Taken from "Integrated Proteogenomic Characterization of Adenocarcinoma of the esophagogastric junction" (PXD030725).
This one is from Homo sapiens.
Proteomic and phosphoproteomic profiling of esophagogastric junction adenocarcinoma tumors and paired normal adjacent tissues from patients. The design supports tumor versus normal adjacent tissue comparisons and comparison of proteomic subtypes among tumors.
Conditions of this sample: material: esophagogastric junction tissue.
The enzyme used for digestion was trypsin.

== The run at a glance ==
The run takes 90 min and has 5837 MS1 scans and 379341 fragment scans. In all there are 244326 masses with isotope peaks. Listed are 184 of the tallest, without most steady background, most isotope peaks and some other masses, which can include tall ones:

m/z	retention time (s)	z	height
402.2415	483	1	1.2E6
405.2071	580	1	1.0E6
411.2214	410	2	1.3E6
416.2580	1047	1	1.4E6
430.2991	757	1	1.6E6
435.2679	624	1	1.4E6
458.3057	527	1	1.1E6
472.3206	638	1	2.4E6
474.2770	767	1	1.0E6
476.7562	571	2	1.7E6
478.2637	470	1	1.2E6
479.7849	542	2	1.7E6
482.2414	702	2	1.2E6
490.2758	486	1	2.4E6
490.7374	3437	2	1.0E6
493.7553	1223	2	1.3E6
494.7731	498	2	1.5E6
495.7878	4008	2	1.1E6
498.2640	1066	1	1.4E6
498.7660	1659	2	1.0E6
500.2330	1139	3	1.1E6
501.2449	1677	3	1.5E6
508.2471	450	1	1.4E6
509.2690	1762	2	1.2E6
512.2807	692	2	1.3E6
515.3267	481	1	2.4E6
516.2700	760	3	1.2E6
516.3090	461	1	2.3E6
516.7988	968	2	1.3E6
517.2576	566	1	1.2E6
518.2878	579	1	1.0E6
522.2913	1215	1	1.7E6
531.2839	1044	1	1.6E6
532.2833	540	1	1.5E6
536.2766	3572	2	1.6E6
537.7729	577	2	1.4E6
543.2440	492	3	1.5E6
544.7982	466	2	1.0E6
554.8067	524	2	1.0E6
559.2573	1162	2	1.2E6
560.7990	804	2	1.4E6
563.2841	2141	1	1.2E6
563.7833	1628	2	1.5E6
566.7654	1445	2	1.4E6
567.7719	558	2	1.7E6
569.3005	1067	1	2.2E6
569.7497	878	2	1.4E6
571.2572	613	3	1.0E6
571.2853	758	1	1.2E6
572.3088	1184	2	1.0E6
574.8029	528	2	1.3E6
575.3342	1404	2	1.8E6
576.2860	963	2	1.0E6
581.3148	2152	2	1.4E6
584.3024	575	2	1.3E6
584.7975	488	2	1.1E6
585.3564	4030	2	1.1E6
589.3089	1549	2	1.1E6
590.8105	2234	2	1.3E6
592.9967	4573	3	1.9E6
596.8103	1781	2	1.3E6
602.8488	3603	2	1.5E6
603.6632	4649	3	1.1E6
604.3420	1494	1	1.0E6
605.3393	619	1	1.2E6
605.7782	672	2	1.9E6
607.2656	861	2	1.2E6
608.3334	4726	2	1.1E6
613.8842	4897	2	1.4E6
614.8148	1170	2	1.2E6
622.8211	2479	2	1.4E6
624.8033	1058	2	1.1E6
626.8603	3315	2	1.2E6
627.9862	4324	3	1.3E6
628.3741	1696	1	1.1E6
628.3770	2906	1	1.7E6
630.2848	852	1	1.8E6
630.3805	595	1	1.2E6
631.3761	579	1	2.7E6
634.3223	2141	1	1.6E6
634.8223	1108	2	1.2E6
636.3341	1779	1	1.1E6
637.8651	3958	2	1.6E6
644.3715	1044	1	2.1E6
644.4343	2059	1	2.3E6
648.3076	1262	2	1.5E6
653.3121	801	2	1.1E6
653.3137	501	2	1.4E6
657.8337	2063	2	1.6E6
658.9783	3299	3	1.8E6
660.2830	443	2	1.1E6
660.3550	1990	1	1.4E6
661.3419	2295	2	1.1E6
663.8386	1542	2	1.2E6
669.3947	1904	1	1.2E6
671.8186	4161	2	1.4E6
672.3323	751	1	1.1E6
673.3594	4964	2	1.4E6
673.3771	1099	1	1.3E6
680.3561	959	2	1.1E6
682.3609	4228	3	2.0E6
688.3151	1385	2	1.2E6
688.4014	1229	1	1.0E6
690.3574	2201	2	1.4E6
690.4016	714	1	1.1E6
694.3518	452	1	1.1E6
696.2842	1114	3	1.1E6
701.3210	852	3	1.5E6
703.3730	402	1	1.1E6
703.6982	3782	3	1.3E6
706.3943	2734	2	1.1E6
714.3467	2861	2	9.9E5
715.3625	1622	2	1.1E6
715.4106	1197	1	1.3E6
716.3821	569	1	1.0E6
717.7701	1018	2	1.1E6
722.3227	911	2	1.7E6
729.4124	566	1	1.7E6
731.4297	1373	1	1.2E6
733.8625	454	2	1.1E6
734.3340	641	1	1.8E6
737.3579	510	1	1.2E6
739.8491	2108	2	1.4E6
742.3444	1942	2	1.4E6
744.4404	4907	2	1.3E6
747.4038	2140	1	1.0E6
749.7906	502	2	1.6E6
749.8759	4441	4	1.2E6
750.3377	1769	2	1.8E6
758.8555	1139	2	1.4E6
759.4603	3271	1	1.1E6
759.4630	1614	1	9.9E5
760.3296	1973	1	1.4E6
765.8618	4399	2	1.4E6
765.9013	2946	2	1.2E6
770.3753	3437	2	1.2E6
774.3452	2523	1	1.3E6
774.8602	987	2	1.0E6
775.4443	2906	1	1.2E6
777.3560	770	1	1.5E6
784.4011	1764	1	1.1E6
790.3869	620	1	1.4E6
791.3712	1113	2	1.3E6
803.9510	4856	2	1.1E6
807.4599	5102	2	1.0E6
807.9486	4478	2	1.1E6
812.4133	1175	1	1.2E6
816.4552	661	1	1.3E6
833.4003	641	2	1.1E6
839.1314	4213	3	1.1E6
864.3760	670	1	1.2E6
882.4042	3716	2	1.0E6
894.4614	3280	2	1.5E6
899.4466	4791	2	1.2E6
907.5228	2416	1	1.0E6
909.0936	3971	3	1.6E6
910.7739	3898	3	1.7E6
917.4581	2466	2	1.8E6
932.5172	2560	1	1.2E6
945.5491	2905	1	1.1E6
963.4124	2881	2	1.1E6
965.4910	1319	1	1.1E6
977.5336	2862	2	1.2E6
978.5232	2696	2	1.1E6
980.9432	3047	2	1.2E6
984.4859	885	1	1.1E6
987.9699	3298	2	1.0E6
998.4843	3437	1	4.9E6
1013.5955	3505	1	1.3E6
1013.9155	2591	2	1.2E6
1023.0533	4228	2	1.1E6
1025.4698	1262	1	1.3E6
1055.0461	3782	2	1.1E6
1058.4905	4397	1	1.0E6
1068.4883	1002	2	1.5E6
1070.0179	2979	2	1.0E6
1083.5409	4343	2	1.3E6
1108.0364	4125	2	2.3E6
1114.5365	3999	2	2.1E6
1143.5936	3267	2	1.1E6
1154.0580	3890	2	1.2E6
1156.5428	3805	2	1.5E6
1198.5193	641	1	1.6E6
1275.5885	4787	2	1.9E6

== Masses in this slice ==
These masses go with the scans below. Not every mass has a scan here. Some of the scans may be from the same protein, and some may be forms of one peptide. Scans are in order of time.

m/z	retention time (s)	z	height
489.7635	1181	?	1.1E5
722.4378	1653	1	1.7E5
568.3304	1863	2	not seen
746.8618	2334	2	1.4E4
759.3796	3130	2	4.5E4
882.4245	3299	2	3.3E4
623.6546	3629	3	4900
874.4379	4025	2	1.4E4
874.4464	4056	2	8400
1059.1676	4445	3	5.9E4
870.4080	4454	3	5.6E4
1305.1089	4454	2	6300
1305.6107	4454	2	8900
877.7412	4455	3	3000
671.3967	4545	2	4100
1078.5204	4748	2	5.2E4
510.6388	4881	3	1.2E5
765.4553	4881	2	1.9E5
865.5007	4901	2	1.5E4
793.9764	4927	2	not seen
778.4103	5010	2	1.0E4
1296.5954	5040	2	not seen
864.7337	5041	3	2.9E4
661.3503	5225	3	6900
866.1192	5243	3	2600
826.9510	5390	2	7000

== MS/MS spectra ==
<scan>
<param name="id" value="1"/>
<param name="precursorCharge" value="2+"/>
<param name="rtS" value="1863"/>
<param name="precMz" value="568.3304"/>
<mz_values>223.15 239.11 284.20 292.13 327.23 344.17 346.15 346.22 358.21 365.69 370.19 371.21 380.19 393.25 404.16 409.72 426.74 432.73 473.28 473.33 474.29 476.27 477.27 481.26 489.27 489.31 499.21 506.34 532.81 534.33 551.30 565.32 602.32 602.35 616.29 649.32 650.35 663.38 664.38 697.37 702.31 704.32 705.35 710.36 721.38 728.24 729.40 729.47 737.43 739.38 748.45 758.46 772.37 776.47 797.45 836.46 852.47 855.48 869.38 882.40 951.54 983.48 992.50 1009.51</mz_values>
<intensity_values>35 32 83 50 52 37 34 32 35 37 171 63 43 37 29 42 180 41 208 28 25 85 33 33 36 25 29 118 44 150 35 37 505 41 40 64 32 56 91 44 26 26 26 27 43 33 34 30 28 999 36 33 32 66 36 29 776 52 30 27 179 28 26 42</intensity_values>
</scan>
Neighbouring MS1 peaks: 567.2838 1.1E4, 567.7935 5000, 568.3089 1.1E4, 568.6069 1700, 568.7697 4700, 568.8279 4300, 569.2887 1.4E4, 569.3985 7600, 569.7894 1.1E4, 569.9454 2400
Peak annotations: 284.20 is b3 | 370.19 is y7++ | 380.19 is LHE internal | 426.74 is y8++ | 473.28 is y5 | 476.27 is y9++ | 506.34 is a5 | 532.81 is y10++ | 534.33 is b5 | 602.32 is y6 | 663.38 is b6 | 721.38 is y7-H2O | 739.38 is y7 | 758.46 is b7-H2O | 776.47 is b7 | 852.47 is y8 | 951.54 is y9
Candidate sequences: {"ALVLHELGAGR": "almost certain, 99%"}
Source protein: Thymidine phosphorylase (TYMP, P19971)

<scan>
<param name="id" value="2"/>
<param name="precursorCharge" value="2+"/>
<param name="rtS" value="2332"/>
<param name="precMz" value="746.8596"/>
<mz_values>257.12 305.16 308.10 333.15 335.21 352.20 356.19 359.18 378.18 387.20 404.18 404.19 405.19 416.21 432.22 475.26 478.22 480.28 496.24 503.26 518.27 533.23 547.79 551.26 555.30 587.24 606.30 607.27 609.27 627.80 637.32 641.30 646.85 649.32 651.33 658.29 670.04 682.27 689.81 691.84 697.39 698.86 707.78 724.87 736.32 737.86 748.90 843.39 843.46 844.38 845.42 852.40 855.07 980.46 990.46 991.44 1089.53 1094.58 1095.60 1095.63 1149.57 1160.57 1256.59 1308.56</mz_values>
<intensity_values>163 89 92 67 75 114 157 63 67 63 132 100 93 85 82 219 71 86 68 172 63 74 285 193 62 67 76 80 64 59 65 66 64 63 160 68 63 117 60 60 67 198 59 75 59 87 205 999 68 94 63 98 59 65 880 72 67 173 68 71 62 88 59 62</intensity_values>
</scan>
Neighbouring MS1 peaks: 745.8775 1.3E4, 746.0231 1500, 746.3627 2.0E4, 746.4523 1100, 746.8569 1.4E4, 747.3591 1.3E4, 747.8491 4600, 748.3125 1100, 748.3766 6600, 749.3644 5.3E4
Peak annotations: 257.12 is GGAA internal | 305.16 is a4 | 333.15 is b4 | 404.19 is b5 | 475.26 is a6 | 503.26 is b6 | 737.86 is precursor-H2O++ | 843.39 is y7 | 990.46 is b10 | 1089.53 is y9 | 1160.57 is y10
Candidate sequences: {"FGGAAVFPN[Deamidated]QEQAR": "less likely, 30%", "FGGAAVFPNQEQ[Deamidated]AR": "less likely, 25%", "FGGAAVFPNQ[Deamidated]EQAR": "less likely, 15%"}
Source protein: Thymidine phosphorylase (TYMP, P19971), if the peptide is right

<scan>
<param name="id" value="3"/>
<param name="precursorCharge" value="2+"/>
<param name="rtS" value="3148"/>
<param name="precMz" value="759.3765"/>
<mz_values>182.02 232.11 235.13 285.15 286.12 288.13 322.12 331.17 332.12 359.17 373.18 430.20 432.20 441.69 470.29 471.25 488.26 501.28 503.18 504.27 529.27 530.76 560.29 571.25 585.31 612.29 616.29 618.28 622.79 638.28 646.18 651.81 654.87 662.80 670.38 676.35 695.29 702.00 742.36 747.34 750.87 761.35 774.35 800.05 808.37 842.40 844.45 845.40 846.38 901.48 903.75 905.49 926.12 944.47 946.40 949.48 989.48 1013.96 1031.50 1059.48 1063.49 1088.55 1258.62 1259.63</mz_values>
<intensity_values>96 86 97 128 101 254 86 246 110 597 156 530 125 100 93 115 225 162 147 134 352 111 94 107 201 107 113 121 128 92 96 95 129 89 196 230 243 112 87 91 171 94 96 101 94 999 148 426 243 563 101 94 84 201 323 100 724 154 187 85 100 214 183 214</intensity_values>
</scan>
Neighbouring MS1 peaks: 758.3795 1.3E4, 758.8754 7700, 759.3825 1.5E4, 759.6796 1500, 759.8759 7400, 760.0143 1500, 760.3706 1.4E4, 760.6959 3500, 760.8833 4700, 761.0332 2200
Peak annotations: 288.13 is b3 | 331.17 is a4 | 359.17 is b4 | 430.20 is b5 | 501.28 is a6 | 529.27 is b6 | 676.35 is b7 | 750.87 is precursor-NH3++ | 842.40 is y7 | 989.48 is y8 | 1088.55 is y9
Candidate sequences: {"[Delta:H(2)C(2)]-FGGAAVFPNQEQAR": "about even, 40%"}
Source protein: Thymidine phosphorylase (TYMP, P19971), if the peptide is right

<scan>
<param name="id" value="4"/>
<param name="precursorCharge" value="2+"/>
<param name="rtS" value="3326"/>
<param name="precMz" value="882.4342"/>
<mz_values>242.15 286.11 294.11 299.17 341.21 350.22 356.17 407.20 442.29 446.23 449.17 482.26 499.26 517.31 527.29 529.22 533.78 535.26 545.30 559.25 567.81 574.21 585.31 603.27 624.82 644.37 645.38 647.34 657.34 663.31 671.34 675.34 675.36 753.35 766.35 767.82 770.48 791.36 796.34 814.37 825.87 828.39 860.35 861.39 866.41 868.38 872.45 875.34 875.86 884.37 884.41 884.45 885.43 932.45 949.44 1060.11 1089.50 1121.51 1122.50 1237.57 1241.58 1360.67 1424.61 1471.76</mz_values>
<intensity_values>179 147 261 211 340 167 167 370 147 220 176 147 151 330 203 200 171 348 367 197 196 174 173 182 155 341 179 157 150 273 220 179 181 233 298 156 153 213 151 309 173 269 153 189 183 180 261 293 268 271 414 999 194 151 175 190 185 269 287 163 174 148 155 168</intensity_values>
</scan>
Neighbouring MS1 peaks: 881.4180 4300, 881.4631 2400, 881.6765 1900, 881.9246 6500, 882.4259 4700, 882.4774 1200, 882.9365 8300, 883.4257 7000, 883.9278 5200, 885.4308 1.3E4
Peak annotations: 242.15 is VAA internal | 294.11 is y3 | 341.21 is VAAV internal | 407.20 is y4 | 446.23 is b5 | 517.31 is a6 | 527.29 is b6-H2O | 535.26 is y5 | 545.30 is b6 | 644.37 is b7 | 663.31 is y7 | 791.36 is y8 | 884.45 is b10-H2O | 885.43 is b10-NH3 | 949.44 is y10
Candidate sequences: {"GFVAAVVNGSAQGAQIGAM[Oxidation]": "almost certain, 99%"}
Source protein: Thymidine phosphorylase (TYMP, P19971)

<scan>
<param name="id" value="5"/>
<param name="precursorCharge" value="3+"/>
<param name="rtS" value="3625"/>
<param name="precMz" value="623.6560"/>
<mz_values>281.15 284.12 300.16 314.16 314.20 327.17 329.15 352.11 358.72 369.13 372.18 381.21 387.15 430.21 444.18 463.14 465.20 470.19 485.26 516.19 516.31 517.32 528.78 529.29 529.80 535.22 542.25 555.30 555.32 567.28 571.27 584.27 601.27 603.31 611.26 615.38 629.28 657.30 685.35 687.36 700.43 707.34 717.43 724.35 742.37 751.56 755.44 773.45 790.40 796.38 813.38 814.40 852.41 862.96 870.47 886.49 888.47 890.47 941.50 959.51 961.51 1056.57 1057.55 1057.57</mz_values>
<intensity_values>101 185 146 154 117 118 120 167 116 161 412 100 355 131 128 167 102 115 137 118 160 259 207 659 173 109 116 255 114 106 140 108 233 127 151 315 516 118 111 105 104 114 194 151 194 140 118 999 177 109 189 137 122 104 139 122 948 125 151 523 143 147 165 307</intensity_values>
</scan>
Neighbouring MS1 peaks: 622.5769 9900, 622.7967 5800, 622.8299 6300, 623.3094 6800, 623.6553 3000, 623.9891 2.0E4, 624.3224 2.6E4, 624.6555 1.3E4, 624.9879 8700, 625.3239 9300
Peak annotations: 358.72 is y6++ | 369.13 is b3-H2O | 372.18 is EEL internal | 387.15 is b3 | 485.26 is EELL internal | 516.19 is b4 | 516.31 is y4 | 528.78 is y10++ | 555.30 is y11-H2O++ | 611.26 is b5-H2O | 615.38 is y5 | 629.28 is b5 | 724.35 is b6-H2O | 742.37 is b6 | 755.44 is y7-H2O | 773.45 is y7 | 796.38 is b7-NH3 | 813.38 is b7 | 870.47 is y16++ | 888.47 is y8 | 941.50 is y9-H2O | 959.51 is y9 | 1056.57 is y10
Candidate sequences: {"EQEELLAPADGTVELVR": "almost certain, 99%"}
Source protein: Thymidine phosphorylase (TYMP, P19971)

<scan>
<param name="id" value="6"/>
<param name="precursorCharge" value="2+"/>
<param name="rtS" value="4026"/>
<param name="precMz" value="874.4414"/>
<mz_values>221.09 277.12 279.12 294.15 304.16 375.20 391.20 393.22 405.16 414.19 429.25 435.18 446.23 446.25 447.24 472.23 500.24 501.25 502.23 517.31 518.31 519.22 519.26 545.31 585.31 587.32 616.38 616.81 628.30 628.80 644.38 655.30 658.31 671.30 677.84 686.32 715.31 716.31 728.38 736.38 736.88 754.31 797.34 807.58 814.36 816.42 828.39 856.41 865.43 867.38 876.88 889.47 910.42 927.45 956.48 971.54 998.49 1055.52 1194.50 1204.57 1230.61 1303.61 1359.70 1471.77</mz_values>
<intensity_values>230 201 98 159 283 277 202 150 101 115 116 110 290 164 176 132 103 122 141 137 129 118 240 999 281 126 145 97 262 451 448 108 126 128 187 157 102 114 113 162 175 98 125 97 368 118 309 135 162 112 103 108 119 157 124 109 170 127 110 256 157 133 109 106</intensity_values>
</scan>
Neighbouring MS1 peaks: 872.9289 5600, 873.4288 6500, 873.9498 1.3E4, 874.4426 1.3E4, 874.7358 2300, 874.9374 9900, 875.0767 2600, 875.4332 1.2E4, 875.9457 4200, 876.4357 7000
Against scan 4, this peptide measures about 15.99 Da lighter. Shared peaks include that scan's b5, b6 and b7.
Peak annotations: 221.09 is y2 | 304.16 is b3 | 375.20 is b4 | 391.20 is y4 | 446.25 is b5 | 502.23 is y5-NH3 | 517.31 is a6 | 519.26 is y5 | 545.31 is b6 | 616.38 is a7 | 644.38 is b7 | 865.43 is precursor-H2O++ | 956.48 is b11-NH3
Candidate sequences: {"GFVAAVVNGSAQGAQIGAM": "highly likely, 90%"}
Source protein: Thymidine phosphorylase (TYMP, P19971)

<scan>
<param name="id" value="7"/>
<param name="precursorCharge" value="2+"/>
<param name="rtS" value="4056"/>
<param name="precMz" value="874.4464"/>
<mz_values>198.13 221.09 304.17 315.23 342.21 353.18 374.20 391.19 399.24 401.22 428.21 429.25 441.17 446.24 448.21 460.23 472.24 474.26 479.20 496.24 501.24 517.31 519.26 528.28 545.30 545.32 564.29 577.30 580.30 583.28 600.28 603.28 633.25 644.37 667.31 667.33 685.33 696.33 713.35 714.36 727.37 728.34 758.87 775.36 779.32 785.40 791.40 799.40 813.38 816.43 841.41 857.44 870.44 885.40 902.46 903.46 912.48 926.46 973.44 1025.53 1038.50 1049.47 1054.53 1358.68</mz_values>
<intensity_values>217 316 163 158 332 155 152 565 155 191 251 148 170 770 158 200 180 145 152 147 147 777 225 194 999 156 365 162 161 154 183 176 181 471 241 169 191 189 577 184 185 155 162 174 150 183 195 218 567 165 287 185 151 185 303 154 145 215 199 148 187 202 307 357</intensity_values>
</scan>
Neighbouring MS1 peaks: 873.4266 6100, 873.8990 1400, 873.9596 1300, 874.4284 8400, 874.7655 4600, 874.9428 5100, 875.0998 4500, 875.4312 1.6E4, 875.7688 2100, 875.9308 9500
Same precursor as scan 6 and at about the same time. Shared peaks include that scan's b3, b5, b6, b7, y2, y4 and y5.
Peak annotations: 221.09 is y2 | 304.17 is b3 | 391.19 is y4 | 446.24 is b5 | 517.31 is a6 | 519.26 is y5 | 545.30 is b6 | 644.37 is b7 | 775.36 is y8 | 902.46 is b10 | 973.44 is y11-NH3
Candidate sequences: {"GFVAAVVNGSAQGAQIGAM": "highly likely, 90%"}
Source protein: Thymidine phosphorylase (TYMP, P19971)

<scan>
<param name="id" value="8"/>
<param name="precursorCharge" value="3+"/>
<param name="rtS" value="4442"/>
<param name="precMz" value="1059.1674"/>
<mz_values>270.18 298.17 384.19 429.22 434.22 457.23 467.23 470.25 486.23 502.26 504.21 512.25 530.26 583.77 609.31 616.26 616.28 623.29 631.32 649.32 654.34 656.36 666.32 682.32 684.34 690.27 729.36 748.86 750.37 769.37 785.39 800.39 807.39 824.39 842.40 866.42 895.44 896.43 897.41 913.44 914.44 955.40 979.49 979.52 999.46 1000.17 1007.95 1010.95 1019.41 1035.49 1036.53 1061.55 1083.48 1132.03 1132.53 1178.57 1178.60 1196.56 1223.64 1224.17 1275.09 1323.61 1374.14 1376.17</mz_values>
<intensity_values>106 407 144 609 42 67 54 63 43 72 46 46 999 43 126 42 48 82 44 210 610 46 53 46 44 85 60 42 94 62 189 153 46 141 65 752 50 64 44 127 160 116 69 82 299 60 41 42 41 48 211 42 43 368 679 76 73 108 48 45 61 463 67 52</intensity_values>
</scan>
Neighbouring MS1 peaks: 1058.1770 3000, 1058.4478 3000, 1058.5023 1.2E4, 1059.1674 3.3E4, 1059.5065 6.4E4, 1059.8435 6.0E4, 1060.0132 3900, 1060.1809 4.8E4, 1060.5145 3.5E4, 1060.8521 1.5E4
Peak annotations: 270.18 is a3 | 298.17 is b3 | 384.19 is PGTGA internal | 429.22 is b4 | 470.25 is y4 | 504.21 is PGDFS internal | 512.25 is b5-H2O | 530.26 is b5 | 609.31 is b6-H2O | 654.34 is y6 | 666.32 is b7-H2O | 684.34 is b7 | 769.37 is y7 | 785.39 is b8 | 824.39 is b9-H2O | 842.40 is b9 | 866.42 is y8 | 895.44 is b10-H2O | 913.44 is b10 | 979.52 is y9 | 999.46 is y20++ | 1036.53 is y10 | 1132.03 is y23++ | 1132.53 is y23++ 13C | 1178.60 is b13 | 1275.09 is y27++ | 1323.61 is y28++ | 1374.14 is y29++
Candidate sequences: {"[Acetyl]-AALMTPGTGAPPAPGDFSGEGSQGLPDPSPEPK": "highly likely, 90%"}
Source protein: Thymidine phosphorylase (TYMP, P19971)

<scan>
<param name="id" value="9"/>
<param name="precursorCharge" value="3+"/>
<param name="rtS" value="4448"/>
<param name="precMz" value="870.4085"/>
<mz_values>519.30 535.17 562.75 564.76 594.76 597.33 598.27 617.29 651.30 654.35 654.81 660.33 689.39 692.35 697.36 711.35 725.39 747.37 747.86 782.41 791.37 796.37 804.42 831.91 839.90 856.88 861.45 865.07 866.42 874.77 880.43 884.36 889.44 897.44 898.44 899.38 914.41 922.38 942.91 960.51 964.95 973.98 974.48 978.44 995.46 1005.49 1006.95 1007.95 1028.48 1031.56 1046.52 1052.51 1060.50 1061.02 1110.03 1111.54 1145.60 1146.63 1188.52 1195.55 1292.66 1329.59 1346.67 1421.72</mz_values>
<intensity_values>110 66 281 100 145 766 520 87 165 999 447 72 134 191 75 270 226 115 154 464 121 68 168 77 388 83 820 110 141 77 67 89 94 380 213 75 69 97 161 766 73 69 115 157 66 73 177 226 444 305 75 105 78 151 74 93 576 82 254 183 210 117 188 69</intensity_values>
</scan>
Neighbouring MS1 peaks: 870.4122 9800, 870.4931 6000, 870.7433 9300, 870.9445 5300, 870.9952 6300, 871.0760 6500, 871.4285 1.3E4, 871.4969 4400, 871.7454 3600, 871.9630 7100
Peak annotations: 562.75 is b10++ | 594.76 is y11++ | 597.33 is y5 | 598.27 is b11++ | 651.30 is y12++ | 654.35 is y6 | 654.81 is b12++ | 711.35 is b13++ | 725.39 is y7 | 782.41 is y8 | 791.37 is b14++ | 856.88 is b15++ | 866.42 is b8 | 880.43 is y9-NH3 | 897.44 is y9 | 914.41 is b16++ | 942.91 is b17++ | 978.44 is b18++ | 995.46 is b9 | 1006.95 is b19++ | 1028.48 is y10 | 1188.52 is y11 | 1195.55 is b11 | 1421.72 is b13
Candidate sequences: {"C[Carbamidomethyl]VGHALEVEEALLC[Carbamidomethyl]MDGAGPPDLR": "almost certain, 99%"}
Source protein: Thymidine phosphorylase (TYMP, P19971)

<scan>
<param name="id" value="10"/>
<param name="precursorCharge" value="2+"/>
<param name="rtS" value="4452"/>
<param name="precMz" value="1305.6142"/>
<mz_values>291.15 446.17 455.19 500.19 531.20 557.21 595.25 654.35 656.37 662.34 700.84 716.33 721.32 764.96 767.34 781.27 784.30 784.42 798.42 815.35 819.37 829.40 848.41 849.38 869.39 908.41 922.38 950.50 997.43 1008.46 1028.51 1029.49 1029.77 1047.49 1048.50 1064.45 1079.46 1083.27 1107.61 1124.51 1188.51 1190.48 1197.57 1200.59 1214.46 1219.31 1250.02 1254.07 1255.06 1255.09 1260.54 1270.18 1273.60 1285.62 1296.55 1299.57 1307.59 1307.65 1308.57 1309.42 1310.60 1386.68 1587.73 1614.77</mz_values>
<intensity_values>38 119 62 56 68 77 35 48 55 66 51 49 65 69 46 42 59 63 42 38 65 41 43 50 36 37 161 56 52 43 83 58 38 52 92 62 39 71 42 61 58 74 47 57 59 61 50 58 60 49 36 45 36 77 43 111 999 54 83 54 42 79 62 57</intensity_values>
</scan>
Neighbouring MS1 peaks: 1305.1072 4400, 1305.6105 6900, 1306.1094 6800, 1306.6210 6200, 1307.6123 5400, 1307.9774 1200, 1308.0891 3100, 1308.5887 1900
Peak annotations: 654.35 is y6 | 767.34 is b7 | 848.41 is b8-H2O | 1124.51 is b10 | 1188.51 is y11 | 1614.77 is y15
Candidate sequences: {"C[Carbamidomethyl]VGHALEVEEALLC[Carbamidomethyl]MDGAGPPDLR selected as M+1": "about even, 60%", "QKGTNVC[Carbamidomethyl]AVANGGC[Carbamidomethyl]QQLC[Carbamidomethyl]LYRGR": "less likely, 15%"}
Source protein: Thymidine phosphorylase (TYMP, P19971), if the peptide is right

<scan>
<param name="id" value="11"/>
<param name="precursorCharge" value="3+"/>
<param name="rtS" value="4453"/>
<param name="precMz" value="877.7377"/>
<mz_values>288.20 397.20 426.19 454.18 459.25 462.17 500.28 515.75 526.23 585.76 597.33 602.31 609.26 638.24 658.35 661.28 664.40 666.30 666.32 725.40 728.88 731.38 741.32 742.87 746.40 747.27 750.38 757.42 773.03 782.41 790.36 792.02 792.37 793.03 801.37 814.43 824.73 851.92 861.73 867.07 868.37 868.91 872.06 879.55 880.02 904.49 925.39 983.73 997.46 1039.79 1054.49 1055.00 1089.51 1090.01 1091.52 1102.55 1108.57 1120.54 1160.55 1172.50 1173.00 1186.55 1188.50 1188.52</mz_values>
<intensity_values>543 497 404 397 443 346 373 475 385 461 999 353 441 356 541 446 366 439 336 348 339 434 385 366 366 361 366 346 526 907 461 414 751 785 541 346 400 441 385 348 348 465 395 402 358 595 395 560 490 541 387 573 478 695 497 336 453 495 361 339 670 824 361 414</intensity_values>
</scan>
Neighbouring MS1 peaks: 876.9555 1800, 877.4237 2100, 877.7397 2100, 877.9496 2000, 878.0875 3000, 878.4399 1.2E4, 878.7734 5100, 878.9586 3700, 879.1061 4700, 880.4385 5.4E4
Peak annotations: 288.20 is y2 | 500.28 is y4 | 585.76 is y11-H2O++ | 597.33 is y5 | 609.26 is b11++ | 725.40 is y7 | 782.41 is y8 | 872.06 is precursor-NH3+++ | 925.39 is b16++ | 997.46 is y18++ | 1089.51 is y20++ | 1090.01 is y20++ 13C | 1172.50 is b22++ | 1173.00 is b22++ 13C | 1186.55 is y22++ | 1188.52 is y11
Candidate sequences: {"C[Carbamidomethyl]VGHALEVEEALLC[Carbamidomethyl]MDGAGPPDLR plus a sodium ion in place of a proton (+21.982 Da), site not determined": "about even, 40%"}
Source protein: Thymidine phosphorylase (TYMP, P19971), if the peptide is right

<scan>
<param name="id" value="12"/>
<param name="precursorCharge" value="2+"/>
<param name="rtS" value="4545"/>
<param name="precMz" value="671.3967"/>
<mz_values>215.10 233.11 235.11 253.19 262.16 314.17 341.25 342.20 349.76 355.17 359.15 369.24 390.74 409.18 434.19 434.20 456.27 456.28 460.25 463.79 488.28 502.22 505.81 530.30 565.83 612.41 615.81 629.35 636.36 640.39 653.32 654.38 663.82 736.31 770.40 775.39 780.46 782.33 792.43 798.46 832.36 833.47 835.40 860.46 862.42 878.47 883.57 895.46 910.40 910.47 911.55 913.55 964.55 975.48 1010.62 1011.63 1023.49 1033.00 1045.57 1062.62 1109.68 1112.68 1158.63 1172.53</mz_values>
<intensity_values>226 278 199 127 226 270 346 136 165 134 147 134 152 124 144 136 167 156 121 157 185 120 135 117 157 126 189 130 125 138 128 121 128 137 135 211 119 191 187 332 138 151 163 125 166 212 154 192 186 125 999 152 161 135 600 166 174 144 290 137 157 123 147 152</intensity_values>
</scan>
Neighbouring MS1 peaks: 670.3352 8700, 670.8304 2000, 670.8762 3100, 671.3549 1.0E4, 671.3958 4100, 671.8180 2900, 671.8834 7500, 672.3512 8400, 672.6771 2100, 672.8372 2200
Peak annotations: 215.10 is y2-H2O | 233.11 is y2 | 314.17 is y3-H2O | 341.25 is b3 | 456.28 is b9++ | 505.81 is b10++ | 640.39 is b6 | 780.46 is b8-H2O | 798.46 is b8 | 911.55 is b9 | 1010.62 is b10 | 1109.68 is b11
Candidate sequences: {"KLVEGLSALVVDV": "almost certain, 99%"}
Source protein: Thymidine phosphorylase (TYMP, P19971)

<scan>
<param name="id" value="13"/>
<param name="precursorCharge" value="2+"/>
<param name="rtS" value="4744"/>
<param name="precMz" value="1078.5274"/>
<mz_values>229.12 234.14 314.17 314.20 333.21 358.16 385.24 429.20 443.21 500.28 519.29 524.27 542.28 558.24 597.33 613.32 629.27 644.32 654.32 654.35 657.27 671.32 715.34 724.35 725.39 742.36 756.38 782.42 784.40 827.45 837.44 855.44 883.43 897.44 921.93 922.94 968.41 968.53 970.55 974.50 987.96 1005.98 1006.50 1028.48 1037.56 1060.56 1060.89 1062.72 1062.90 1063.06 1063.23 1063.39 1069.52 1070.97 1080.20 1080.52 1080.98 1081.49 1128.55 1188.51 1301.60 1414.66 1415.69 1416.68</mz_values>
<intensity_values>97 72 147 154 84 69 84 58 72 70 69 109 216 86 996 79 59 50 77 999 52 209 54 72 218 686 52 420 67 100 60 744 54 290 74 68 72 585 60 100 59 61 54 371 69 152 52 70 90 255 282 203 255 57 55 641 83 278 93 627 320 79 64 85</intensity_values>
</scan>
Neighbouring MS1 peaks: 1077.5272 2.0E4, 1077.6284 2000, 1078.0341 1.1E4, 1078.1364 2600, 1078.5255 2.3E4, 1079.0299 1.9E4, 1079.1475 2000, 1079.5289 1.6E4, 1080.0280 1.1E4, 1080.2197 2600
Against scan 9, the neutral mass is about 453.16 Da lighter. Shared peaks include that scan's y5, y6, y7, y8, y9, y10 and y11.
Peak annotations: 229.12 is EV internal | 314.17 is b3 | 358.16 is EVE internal | 429.20 is VEEA internal | 443.21 is EEAL internal | 500.28 is y4 | 524.27 is b5-H2O | 542.28 is b5 | 597.33 is y5 | 654.35 is y6 | 671.32 is b6 | 724.35 is b7-H2O | 725.39 is y7 | 742.36 is b7 | 782.42 is y8 | 827.45 is a8 | 837.44 is b8-H2O | 855.44 is b8 | 897.44 is y9 | 921.93 is y17++ | 968.53 is b9 | 1028.48 is y10 | 1069.52 is precursor-H2O++ | 1128.55 is b10 | 1188.51 is y11 | 1301.60 is y12 | 1414.66 is y13
Candidate sequences: {"ALEVEEALLC[Carbamidomethyl]MDGAGPPDLR": "almost certain, 99%"}
Source protein: Thymidine phosphorylase (TYMP, P19971)

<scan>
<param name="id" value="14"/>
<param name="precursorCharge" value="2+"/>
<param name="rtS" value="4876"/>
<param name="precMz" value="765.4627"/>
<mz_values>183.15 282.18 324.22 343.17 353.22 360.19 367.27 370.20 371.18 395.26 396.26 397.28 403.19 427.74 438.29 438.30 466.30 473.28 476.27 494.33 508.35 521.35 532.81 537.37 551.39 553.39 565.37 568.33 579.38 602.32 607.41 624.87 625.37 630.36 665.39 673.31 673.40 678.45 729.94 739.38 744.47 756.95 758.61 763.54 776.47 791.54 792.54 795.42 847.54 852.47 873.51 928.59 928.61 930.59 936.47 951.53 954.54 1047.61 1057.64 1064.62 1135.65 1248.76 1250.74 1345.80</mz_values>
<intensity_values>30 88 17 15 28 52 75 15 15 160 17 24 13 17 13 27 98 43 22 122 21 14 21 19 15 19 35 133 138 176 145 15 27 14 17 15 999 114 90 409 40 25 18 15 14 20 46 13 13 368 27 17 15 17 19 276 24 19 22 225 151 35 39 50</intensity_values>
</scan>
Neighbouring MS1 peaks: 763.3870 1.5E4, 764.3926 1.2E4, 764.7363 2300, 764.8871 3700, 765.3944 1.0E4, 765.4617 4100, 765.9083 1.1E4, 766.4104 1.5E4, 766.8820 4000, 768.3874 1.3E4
Relative to scan 1, the neutral mass is about 394.26 Da heavier. Recurring here: that scan's y5, y6, y7, y7++, y8, y9, y9++ and y10++. Shifted by that mass: scan 1's b3 to 678.45 (b7 here), b5 to 928.59 (b9 here), b6 to 1057.64 (b10 here).
Peak annotations: 282.18 is b3 | 324.22 is LPL internal | 343.17 is y4-NH3 | 360.19 is y4 | 367.27 is a4 | 370.20 is y7++ | 395.26 is b4 | 438.30 is a5 | 466.30 is b5 | 473.28 is y5 | 476.27 is y9++ | 494.33 is PLALV internal | 532.81 is y10++ | 551.39 is a6 | 568.33 is y11++ | 579.38 is b6 | 602.32 is y6 | 607.41 is PLALVL internal | 624.87 is y12++ | 673.40 is y13++ | 678.45 is b7 | 729.94 is y14++ | 739.38 is y7 | 756.95 is precursor-NH3++ | 763.54 is a8 | 791.54 is b8 | 852.47 is y8 | 928.59 is b9 | 951.53 is y9 | 1057.64 is b10 | 1064.62 is y10 | 1135.65 is y11 | 1345.80 is y13
Candidate sequences: {"ALPLALVLHELGAGR": "almost certain, 99%"}
Source protein: Thymidine phosphorylase (TYMP, P19971)

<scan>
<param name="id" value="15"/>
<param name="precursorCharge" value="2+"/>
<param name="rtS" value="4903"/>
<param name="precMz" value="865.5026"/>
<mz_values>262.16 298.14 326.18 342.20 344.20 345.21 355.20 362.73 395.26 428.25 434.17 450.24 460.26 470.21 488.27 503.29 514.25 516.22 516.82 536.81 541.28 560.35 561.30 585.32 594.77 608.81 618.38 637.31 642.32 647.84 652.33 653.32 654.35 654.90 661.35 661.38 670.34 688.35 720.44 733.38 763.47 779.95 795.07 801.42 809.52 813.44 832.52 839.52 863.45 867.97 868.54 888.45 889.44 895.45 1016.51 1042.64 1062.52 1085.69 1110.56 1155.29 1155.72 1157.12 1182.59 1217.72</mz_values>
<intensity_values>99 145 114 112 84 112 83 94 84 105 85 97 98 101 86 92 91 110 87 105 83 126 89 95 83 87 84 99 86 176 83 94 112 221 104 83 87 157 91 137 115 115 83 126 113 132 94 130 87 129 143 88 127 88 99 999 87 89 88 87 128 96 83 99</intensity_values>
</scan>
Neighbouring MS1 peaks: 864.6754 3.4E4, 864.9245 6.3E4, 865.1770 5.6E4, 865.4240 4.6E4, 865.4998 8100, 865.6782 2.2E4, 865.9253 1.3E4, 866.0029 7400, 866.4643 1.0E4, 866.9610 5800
Peak annotations: 355.20 is b4-H2O | 618.38 is y6 | 670.34 is b7-H2O | 688.35 is b7 | 832.52 is y8 | 1042.64 is y10 | 1155.72 is y11
Candidate sequences: {"TATVDSLPLITASILSK": "more likely than not, 80%"}
Source protein: Thymidine phosphorylase (TYMP, P19971), if the peptide is right

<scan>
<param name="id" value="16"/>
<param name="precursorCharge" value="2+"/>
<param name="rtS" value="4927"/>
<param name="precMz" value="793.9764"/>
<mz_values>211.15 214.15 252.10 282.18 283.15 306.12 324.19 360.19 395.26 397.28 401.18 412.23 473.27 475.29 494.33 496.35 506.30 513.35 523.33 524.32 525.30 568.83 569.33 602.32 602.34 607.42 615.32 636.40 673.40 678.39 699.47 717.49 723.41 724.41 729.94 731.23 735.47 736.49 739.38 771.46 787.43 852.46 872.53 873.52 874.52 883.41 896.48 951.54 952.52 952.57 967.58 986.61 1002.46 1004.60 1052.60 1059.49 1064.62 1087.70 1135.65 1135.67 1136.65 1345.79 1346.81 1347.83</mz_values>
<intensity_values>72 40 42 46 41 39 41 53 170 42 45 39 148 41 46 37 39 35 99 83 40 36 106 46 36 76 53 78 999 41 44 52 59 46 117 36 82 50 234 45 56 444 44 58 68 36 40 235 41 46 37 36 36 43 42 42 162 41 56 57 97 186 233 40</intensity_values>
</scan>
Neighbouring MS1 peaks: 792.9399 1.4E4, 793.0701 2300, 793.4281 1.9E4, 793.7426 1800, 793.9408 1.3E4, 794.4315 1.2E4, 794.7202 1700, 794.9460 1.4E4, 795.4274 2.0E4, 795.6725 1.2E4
Compared with scan 14, the neutral mass is about 57.03 Da heavier. Recurring here: that scan's y7, y8, y9, y10, y11, y13, y13++ and y14++. Shifted by that mass: that scan's b5 to 523.33, b6 to 636.40, b7 to 735.47.
Peak annotations: 214.15 is a2 | 360.19 is y4 | 395.26 is LPLA internal | 397.28 is LALV internal | 473.27 is y5 | 494.33 is PLALV internal | 523.33 is b5 | 602.32 is y6 | 607.42 is PLALVL internal | 636.40 is b6 | 673.40 is y13++ | 678.39 is b13++ | 729.94 is y14++ | 735.47 is b7 | 739.38 is y7 | 852.46 is y8 | 951.54 is y9 | 1064.62 is y10 | 1135.67 is y11 | 1345.79 is y13
Candidate sequences: {"[Carbamidomethyl]-ALPLALVLHELGAGR": "highly likely, 85%"}
Source protein: Thymidine phosphorylase (TYMP, P19971)

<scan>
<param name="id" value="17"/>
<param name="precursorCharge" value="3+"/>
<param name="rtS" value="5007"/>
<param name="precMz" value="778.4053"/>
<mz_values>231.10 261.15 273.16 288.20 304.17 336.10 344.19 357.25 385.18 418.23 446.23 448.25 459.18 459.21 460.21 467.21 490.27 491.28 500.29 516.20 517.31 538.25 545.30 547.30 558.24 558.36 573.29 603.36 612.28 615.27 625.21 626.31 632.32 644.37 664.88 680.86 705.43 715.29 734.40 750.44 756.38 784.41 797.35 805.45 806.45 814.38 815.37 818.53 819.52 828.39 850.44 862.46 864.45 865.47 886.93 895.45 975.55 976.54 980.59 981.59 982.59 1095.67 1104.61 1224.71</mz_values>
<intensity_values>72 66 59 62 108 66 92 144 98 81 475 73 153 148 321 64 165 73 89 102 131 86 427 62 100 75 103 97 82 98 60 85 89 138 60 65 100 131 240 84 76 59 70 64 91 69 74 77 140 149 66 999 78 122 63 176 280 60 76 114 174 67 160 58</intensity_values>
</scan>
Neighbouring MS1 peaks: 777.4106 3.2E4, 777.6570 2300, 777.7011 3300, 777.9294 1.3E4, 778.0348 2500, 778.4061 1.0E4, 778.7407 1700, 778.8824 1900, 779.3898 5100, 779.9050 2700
Compared with scan 7, the neutral mass is about 585.32 Da heavier. The peaks in common include scan 7's b3, b5, b6 and b7.
Peak annotations: 304.17 is b3 | 385.18 is QGAQ internal | 446.23 is b5 | 490.27 is y4 | 517.31 is a6 | 545.30 is b6 | 603.36 is y5 | 644.37 is b7 | 734.40 is y6 | 805.45 is y7 | 862.46 is y8 | 975.55 is y9
Candidate sequences: {"GFVAAVVN[Deamidated]GSAQGAQIGAMLMAIR": "about even, 50%", "GFVAAVVNGSAQGAQ[Deamidated]IGAMLMAIR": "less likely, 15%", "GFVAAVVNGSAQ[Deamidated]GAQIGAMLMAIR": "less likely, 15%", "GFVAAVVNGSAQGAQIGAMLMAIR selected as M+1": "less likely, 5%"}
Source protein: Thymidine phosphorylase (TYMP, P19971)

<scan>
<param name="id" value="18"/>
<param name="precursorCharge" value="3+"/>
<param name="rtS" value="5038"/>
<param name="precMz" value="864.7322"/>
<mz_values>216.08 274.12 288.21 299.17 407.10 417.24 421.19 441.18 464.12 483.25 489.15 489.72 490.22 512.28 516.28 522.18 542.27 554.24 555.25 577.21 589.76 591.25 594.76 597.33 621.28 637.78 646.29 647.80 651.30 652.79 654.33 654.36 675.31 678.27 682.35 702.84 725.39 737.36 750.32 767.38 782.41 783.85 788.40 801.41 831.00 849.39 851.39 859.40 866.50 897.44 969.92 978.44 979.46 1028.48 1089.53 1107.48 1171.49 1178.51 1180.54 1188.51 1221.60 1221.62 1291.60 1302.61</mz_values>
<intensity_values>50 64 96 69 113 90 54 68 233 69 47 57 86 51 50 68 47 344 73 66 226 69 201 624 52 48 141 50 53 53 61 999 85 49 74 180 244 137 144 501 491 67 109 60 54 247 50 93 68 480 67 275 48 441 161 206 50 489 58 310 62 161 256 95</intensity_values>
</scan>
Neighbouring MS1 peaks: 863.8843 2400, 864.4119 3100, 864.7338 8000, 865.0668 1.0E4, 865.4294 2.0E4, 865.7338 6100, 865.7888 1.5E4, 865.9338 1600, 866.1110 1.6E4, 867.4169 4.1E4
Relative to scan 9, this peptide measures about 17.03 Da lighter. Recurring here: that scan's y6, y7, y8, y9, y10, y11, y11++ and y12++. Shifted by that mass, divided by the ion's charge: that scan's b8 to 849.39, b9 to 978.44, b10++ to 554.24, b11 to 1178.51, b11++ to 589.76.
Peak annotations: 274.12 is LC[Carbamidomethyl] internal | 288.21 is y2 | 299.17 is y5++ | 464.12 is C[Carbamidomethyl]MDG internal | 483.25 is y4-NH3 | 489.72 is b9++ | 554.24 is b10++ | 589.76 is b11++ | 594.76 is y11++ | 597.33 is y5 | 621.28 is b6 | 646.29 is b12++ | 651.30 is y12++ | 654.36 is y6 | 702.84 is b13++ | 725.39 is y7 | 750.32 is b7 | 782.41 is y8 | 849.39 is b8 | 897.44 is y9 | 969.92 is b18++ | 978.44 is b9 | 1028.48 is y10 | 1107.48 is b10 | 1171.49 is y11-NH3 | 1178.51 is b11 | 1188.51 is y11 | 1291.60 is b12
Candidate sequences: {"C[Pyro-carbamidomethyl]VGHALEVEEALLC[Carbamidomethyl]MDGAGPPDLR": "more likely than not, 65%"}
Source protein: Thymidine phosphorylase (TYMP, P19971), if the peptide is right

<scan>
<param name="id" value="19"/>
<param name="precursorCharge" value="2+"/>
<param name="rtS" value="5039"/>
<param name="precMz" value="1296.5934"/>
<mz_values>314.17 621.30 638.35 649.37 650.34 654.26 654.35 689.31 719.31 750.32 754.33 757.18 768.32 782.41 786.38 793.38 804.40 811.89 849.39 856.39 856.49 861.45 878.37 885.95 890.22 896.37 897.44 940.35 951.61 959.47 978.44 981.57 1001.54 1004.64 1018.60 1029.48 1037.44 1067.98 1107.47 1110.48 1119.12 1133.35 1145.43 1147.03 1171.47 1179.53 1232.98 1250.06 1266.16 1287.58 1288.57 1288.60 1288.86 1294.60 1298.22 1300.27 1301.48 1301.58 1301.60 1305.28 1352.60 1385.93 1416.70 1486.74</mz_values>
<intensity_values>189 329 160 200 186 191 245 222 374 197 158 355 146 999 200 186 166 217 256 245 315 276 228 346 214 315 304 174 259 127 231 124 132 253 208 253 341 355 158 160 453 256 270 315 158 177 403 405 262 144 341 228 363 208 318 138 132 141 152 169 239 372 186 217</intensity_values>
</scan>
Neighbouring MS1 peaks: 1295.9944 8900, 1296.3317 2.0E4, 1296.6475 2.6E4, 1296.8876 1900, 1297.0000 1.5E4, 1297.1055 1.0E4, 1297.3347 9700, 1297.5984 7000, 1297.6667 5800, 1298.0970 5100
Peak annotations: 654.35 is y6 | 750.32 is b7 | 782.41 is y8 | 849.39 is b8 | 897.44 is y9 | 978.44 is b9 | 1107.47 is b10 | 1147.03 is y21++ | 1171.47 is y11-NH3 | 1287.58 is precursor-H2O++ | 1301.60 is y12
Candidate sequences: {"C[Pyro-carbamidomethyl]VGHALEVEEALLC[Carbamidomethyl]MDGAGPPDLR": "less likely, 35%"}
Source protein: Thymidine phosphorylase (TYMP, P19971), if the peptide is right

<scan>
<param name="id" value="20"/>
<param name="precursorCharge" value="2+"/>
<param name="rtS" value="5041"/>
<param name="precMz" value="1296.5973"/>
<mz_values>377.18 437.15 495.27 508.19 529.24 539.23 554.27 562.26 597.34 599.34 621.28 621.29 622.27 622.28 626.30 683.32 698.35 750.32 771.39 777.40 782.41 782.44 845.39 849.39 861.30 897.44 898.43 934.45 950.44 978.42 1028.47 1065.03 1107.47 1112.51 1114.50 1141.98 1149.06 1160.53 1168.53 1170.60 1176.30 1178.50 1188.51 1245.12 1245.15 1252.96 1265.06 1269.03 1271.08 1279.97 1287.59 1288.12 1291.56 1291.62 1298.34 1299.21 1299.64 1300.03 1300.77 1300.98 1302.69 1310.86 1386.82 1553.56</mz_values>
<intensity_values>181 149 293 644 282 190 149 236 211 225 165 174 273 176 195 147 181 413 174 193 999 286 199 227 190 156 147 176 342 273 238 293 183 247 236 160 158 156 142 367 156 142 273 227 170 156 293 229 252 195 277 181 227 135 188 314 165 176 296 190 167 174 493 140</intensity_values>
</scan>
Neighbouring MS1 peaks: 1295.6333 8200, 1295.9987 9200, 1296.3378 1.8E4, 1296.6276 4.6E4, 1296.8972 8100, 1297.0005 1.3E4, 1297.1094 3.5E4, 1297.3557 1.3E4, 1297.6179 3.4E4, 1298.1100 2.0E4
Against scan 9, the neutral mass is about 17.02 Da lighter. Shared peaks include that scan's y5, y8, y9, y10 and y11. Moved by the same mass: scan 9's b8 to 849.39, b9 to 978.42.
Peak annotations: 437.15 is b4 | 508.19 is b5 | 597.34 is y5 | 621.28 is b6 | 750.32 is b7 | 782.41 is y8 | 849.39 is b8 | 897.44 is y9 | 978.42 is b9 | 1028.47 is y10 | 1107.47 is b10 | 1178.50 is b11 | 1188.51 is y11 | 1287.59 is precursor-H2O++ | 1291.62 is b12
Candidate sequences: {"C[Pyro-carbamidomethyl]VGHALEVEEALLC[Carbamidomethyl]MDGAGPPDLR": "more likely than not, 70%"}
Source protein: Thymidine phosphorylase (TYMP, P19971), if the peptide is right

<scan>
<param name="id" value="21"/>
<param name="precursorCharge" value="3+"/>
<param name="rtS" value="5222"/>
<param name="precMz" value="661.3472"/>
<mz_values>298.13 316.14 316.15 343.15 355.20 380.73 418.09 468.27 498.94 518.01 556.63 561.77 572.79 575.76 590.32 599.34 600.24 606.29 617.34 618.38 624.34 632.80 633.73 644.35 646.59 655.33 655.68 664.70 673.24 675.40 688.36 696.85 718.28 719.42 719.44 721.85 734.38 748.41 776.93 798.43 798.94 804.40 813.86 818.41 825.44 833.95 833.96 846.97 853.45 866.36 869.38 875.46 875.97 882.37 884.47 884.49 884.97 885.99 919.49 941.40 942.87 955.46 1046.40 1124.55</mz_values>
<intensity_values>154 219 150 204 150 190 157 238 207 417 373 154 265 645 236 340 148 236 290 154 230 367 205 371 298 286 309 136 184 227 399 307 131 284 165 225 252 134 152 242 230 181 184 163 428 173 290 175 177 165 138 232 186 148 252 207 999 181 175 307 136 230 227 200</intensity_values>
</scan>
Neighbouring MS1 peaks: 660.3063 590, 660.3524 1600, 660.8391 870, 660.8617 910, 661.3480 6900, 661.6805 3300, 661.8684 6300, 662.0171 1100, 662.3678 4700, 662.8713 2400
Peak annotations: -
Candidate sequences: no reliable match

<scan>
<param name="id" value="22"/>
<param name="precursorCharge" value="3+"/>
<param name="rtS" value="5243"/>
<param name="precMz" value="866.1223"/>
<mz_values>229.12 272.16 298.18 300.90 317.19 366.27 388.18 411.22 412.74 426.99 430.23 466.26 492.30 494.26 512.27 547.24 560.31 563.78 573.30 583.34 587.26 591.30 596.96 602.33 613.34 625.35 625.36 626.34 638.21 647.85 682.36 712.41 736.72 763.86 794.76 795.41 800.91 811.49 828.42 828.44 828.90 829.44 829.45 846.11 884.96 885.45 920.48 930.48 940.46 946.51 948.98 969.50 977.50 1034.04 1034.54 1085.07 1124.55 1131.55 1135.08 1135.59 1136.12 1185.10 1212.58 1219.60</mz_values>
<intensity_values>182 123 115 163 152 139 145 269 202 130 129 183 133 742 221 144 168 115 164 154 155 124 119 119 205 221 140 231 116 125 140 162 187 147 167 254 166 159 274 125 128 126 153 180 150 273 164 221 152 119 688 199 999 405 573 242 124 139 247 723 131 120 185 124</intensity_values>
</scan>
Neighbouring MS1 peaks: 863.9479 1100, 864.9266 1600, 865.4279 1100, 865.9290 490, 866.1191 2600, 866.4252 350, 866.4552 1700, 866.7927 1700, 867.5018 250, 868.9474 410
Peak annotations: 229.12 is b2 | 272.16 is TLG internal | 317.19 is y3 | 411.22 is b4-H2O | 512.27 is b5-H2O | 573.30 is y6 | 625.36 is b6-H2O | 682.36 is b7-H2O | 828.42 is y16++ | 828.44 is b9 | 884.96 is y17++ | 885.45 is y17++ 13C | 920.48 is y18++ | 930.48 is y10 | 940.46 is y19-NH3++ | 948.98 is y19++ | 977.50 is y20++ | 1034.04 is y21++ | 1034.54 is y21++ 13C | 1124.55 is y12 | 1135.08 is y23++
Candidate sequences: {"DLVTTLGGALLW[Dioxidation]LSGHAGTQAQGAAR": "less likely, 35%"}
Source protein: Thymidine phosphorylase (TYMP, P19971), if the peptide is right

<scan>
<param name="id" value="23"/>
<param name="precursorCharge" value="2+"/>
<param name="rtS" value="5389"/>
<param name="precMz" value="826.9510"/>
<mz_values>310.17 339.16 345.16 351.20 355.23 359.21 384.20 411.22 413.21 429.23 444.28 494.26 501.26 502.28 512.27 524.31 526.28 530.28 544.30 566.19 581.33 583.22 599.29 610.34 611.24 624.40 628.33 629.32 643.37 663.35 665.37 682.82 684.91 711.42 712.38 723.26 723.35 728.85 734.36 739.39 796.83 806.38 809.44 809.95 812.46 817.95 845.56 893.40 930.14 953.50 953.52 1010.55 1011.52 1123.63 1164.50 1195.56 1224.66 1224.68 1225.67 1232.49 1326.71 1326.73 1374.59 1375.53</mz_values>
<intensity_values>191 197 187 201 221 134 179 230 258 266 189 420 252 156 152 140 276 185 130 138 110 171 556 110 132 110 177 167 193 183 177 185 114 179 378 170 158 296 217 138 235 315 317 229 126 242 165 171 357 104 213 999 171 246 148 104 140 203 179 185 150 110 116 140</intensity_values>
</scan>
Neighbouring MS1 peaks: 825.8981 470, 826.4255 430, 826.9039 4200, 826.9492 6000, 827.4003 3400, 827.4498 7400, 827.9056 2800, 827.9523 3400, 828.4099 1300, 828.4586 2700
Peak annotations: 310.17 is b3-H2O | 355.23 is GALL internal | 411.22 is b4-H2O | 413.21 is y4 | 429.23 is b4 | 512.27 is b5-H2O | 530.28 is b5 | 599.29 is y5 | 643.37 is b6 | 712.38 is y6 | 739.39 is b8-H2O | 817.95 is precursor-H2O++ | 953.52 is y9 | 1010.55 is y10 | 1123.63 is y11 | 1224.68 is y12
Candidate sequences: {"DLVTTLGGALLWLSGH": "highly likely, 90%"}
Source protein: Thymidine phosphorylase (TYMP, P19971)

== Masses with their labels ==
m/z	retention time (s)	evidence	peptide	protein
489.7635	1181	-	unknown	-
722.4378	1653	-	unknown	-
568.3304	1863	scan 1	ALVLHELGAGR	TYMP
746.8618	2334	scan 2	FGGAAVFPN[Deamidated]QEQAR (only a guess)	TYMP, if the peptide is right
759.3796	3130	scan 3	[Delta:H(2)C(2)]-FGGAAVFPNQEQAR (only a guess)	TYMP, if the peptide is right
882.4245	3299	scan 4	GFVAAVVNGSAQGAQIGAM[Oxidation]	TYMP
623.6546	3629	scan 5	EQEELLAPADGTVELVR	TYMP
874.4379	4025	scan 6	GFVAAVVNGSAQGAQIGAM	TYMP
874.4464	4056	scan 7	GFVAAVVNGSAQGAQIGAM	TYMP
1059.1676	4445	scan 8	[Acetyl]-AALMTPGTGAPPAPGDFSGEGSQGLPDPSPEPK	TYMP
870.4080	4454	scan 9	C[Carbamidomethyl]VGHALEVEEALLC[Carbamidomethyl]MDGAGPPDLR	TYMP
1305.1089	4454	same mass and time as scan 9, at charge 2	C[Carbamidomethyl]VGHALEVEEALLC[Carbamidomethyl]MDGAGPPDLR	TYMP
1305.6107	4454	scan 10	C[Carbamidomethyl]VGHALEVEEALLC[Carbamidomethyl]MDGAGPPDLR selected as M+1 (uncertain)	TYMP, if the peptide is right
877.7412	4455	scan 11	C[Carbamidomethyl]VGHALEVEEALLC[Carbamidomethyl]MDGAGPPDLR with a sodium ion in place of a proton (+21.982 Da); the site is not settled (only a guess)	TYMP, if the peptide is right
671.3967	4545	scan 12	KLVEGLSALVVDV	TYMP
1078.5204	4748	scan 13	ALEVEEALLC[Carbamidomethyl]MDGAGPPDLR	TYMP
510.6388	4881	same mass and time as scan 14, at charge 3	ALPLALVLHELGAGR	TYMP
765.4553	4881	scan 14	ALPLALVLHELGAGR	TYMP
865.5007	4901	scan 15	TATVDSLPLITASILSK (uncertain)	TYMP, if the peptide is right
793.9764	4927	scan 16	[Carbamidomethyl]-ALPLALVLHELGAGR	TYMP
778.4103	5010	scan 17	GFVAAVVN[Deamidated]GSAQGAQIGAMLMAIR (modification uncertain)	TYMP
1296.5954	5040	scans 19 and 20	C[Pyro-carbamidomethyl]VGHALEVEEALLC[Carbamidomethyl]MDGAGPPDLR (uncertain)	TYMP, if the peptide is right
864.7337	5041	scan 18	C[Pyro-carbamidomethyl]VGHALEVEEALLC[Carbamidomethyl]MDGAGPPDLR (uncertain)	TYMP, if the peptide is right
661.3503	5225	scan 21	unknown	-
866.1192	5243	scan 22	DLVTTLGGALLW[Dioxidation]LSGHAGTQAQGAAR (only a guess)	TYMP, if the peptide is right
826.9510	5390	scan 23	DLVTTLGGALLWLSGH	TYMP

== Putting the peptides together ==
- Scans 1, 4, 5, 6, 7, 8, 9, 12, 13, 14, 16, 17 and 23: 10 peptides of Thymidine phosphorylase (TYMP, P19971). These scans cover residues 2-34, 56-79, 222-234, 280-319 and 377-408 of its 482 residues. Scans 2, 3, 10, 11, 15, 18, 19, 20 and 22 may belong here too.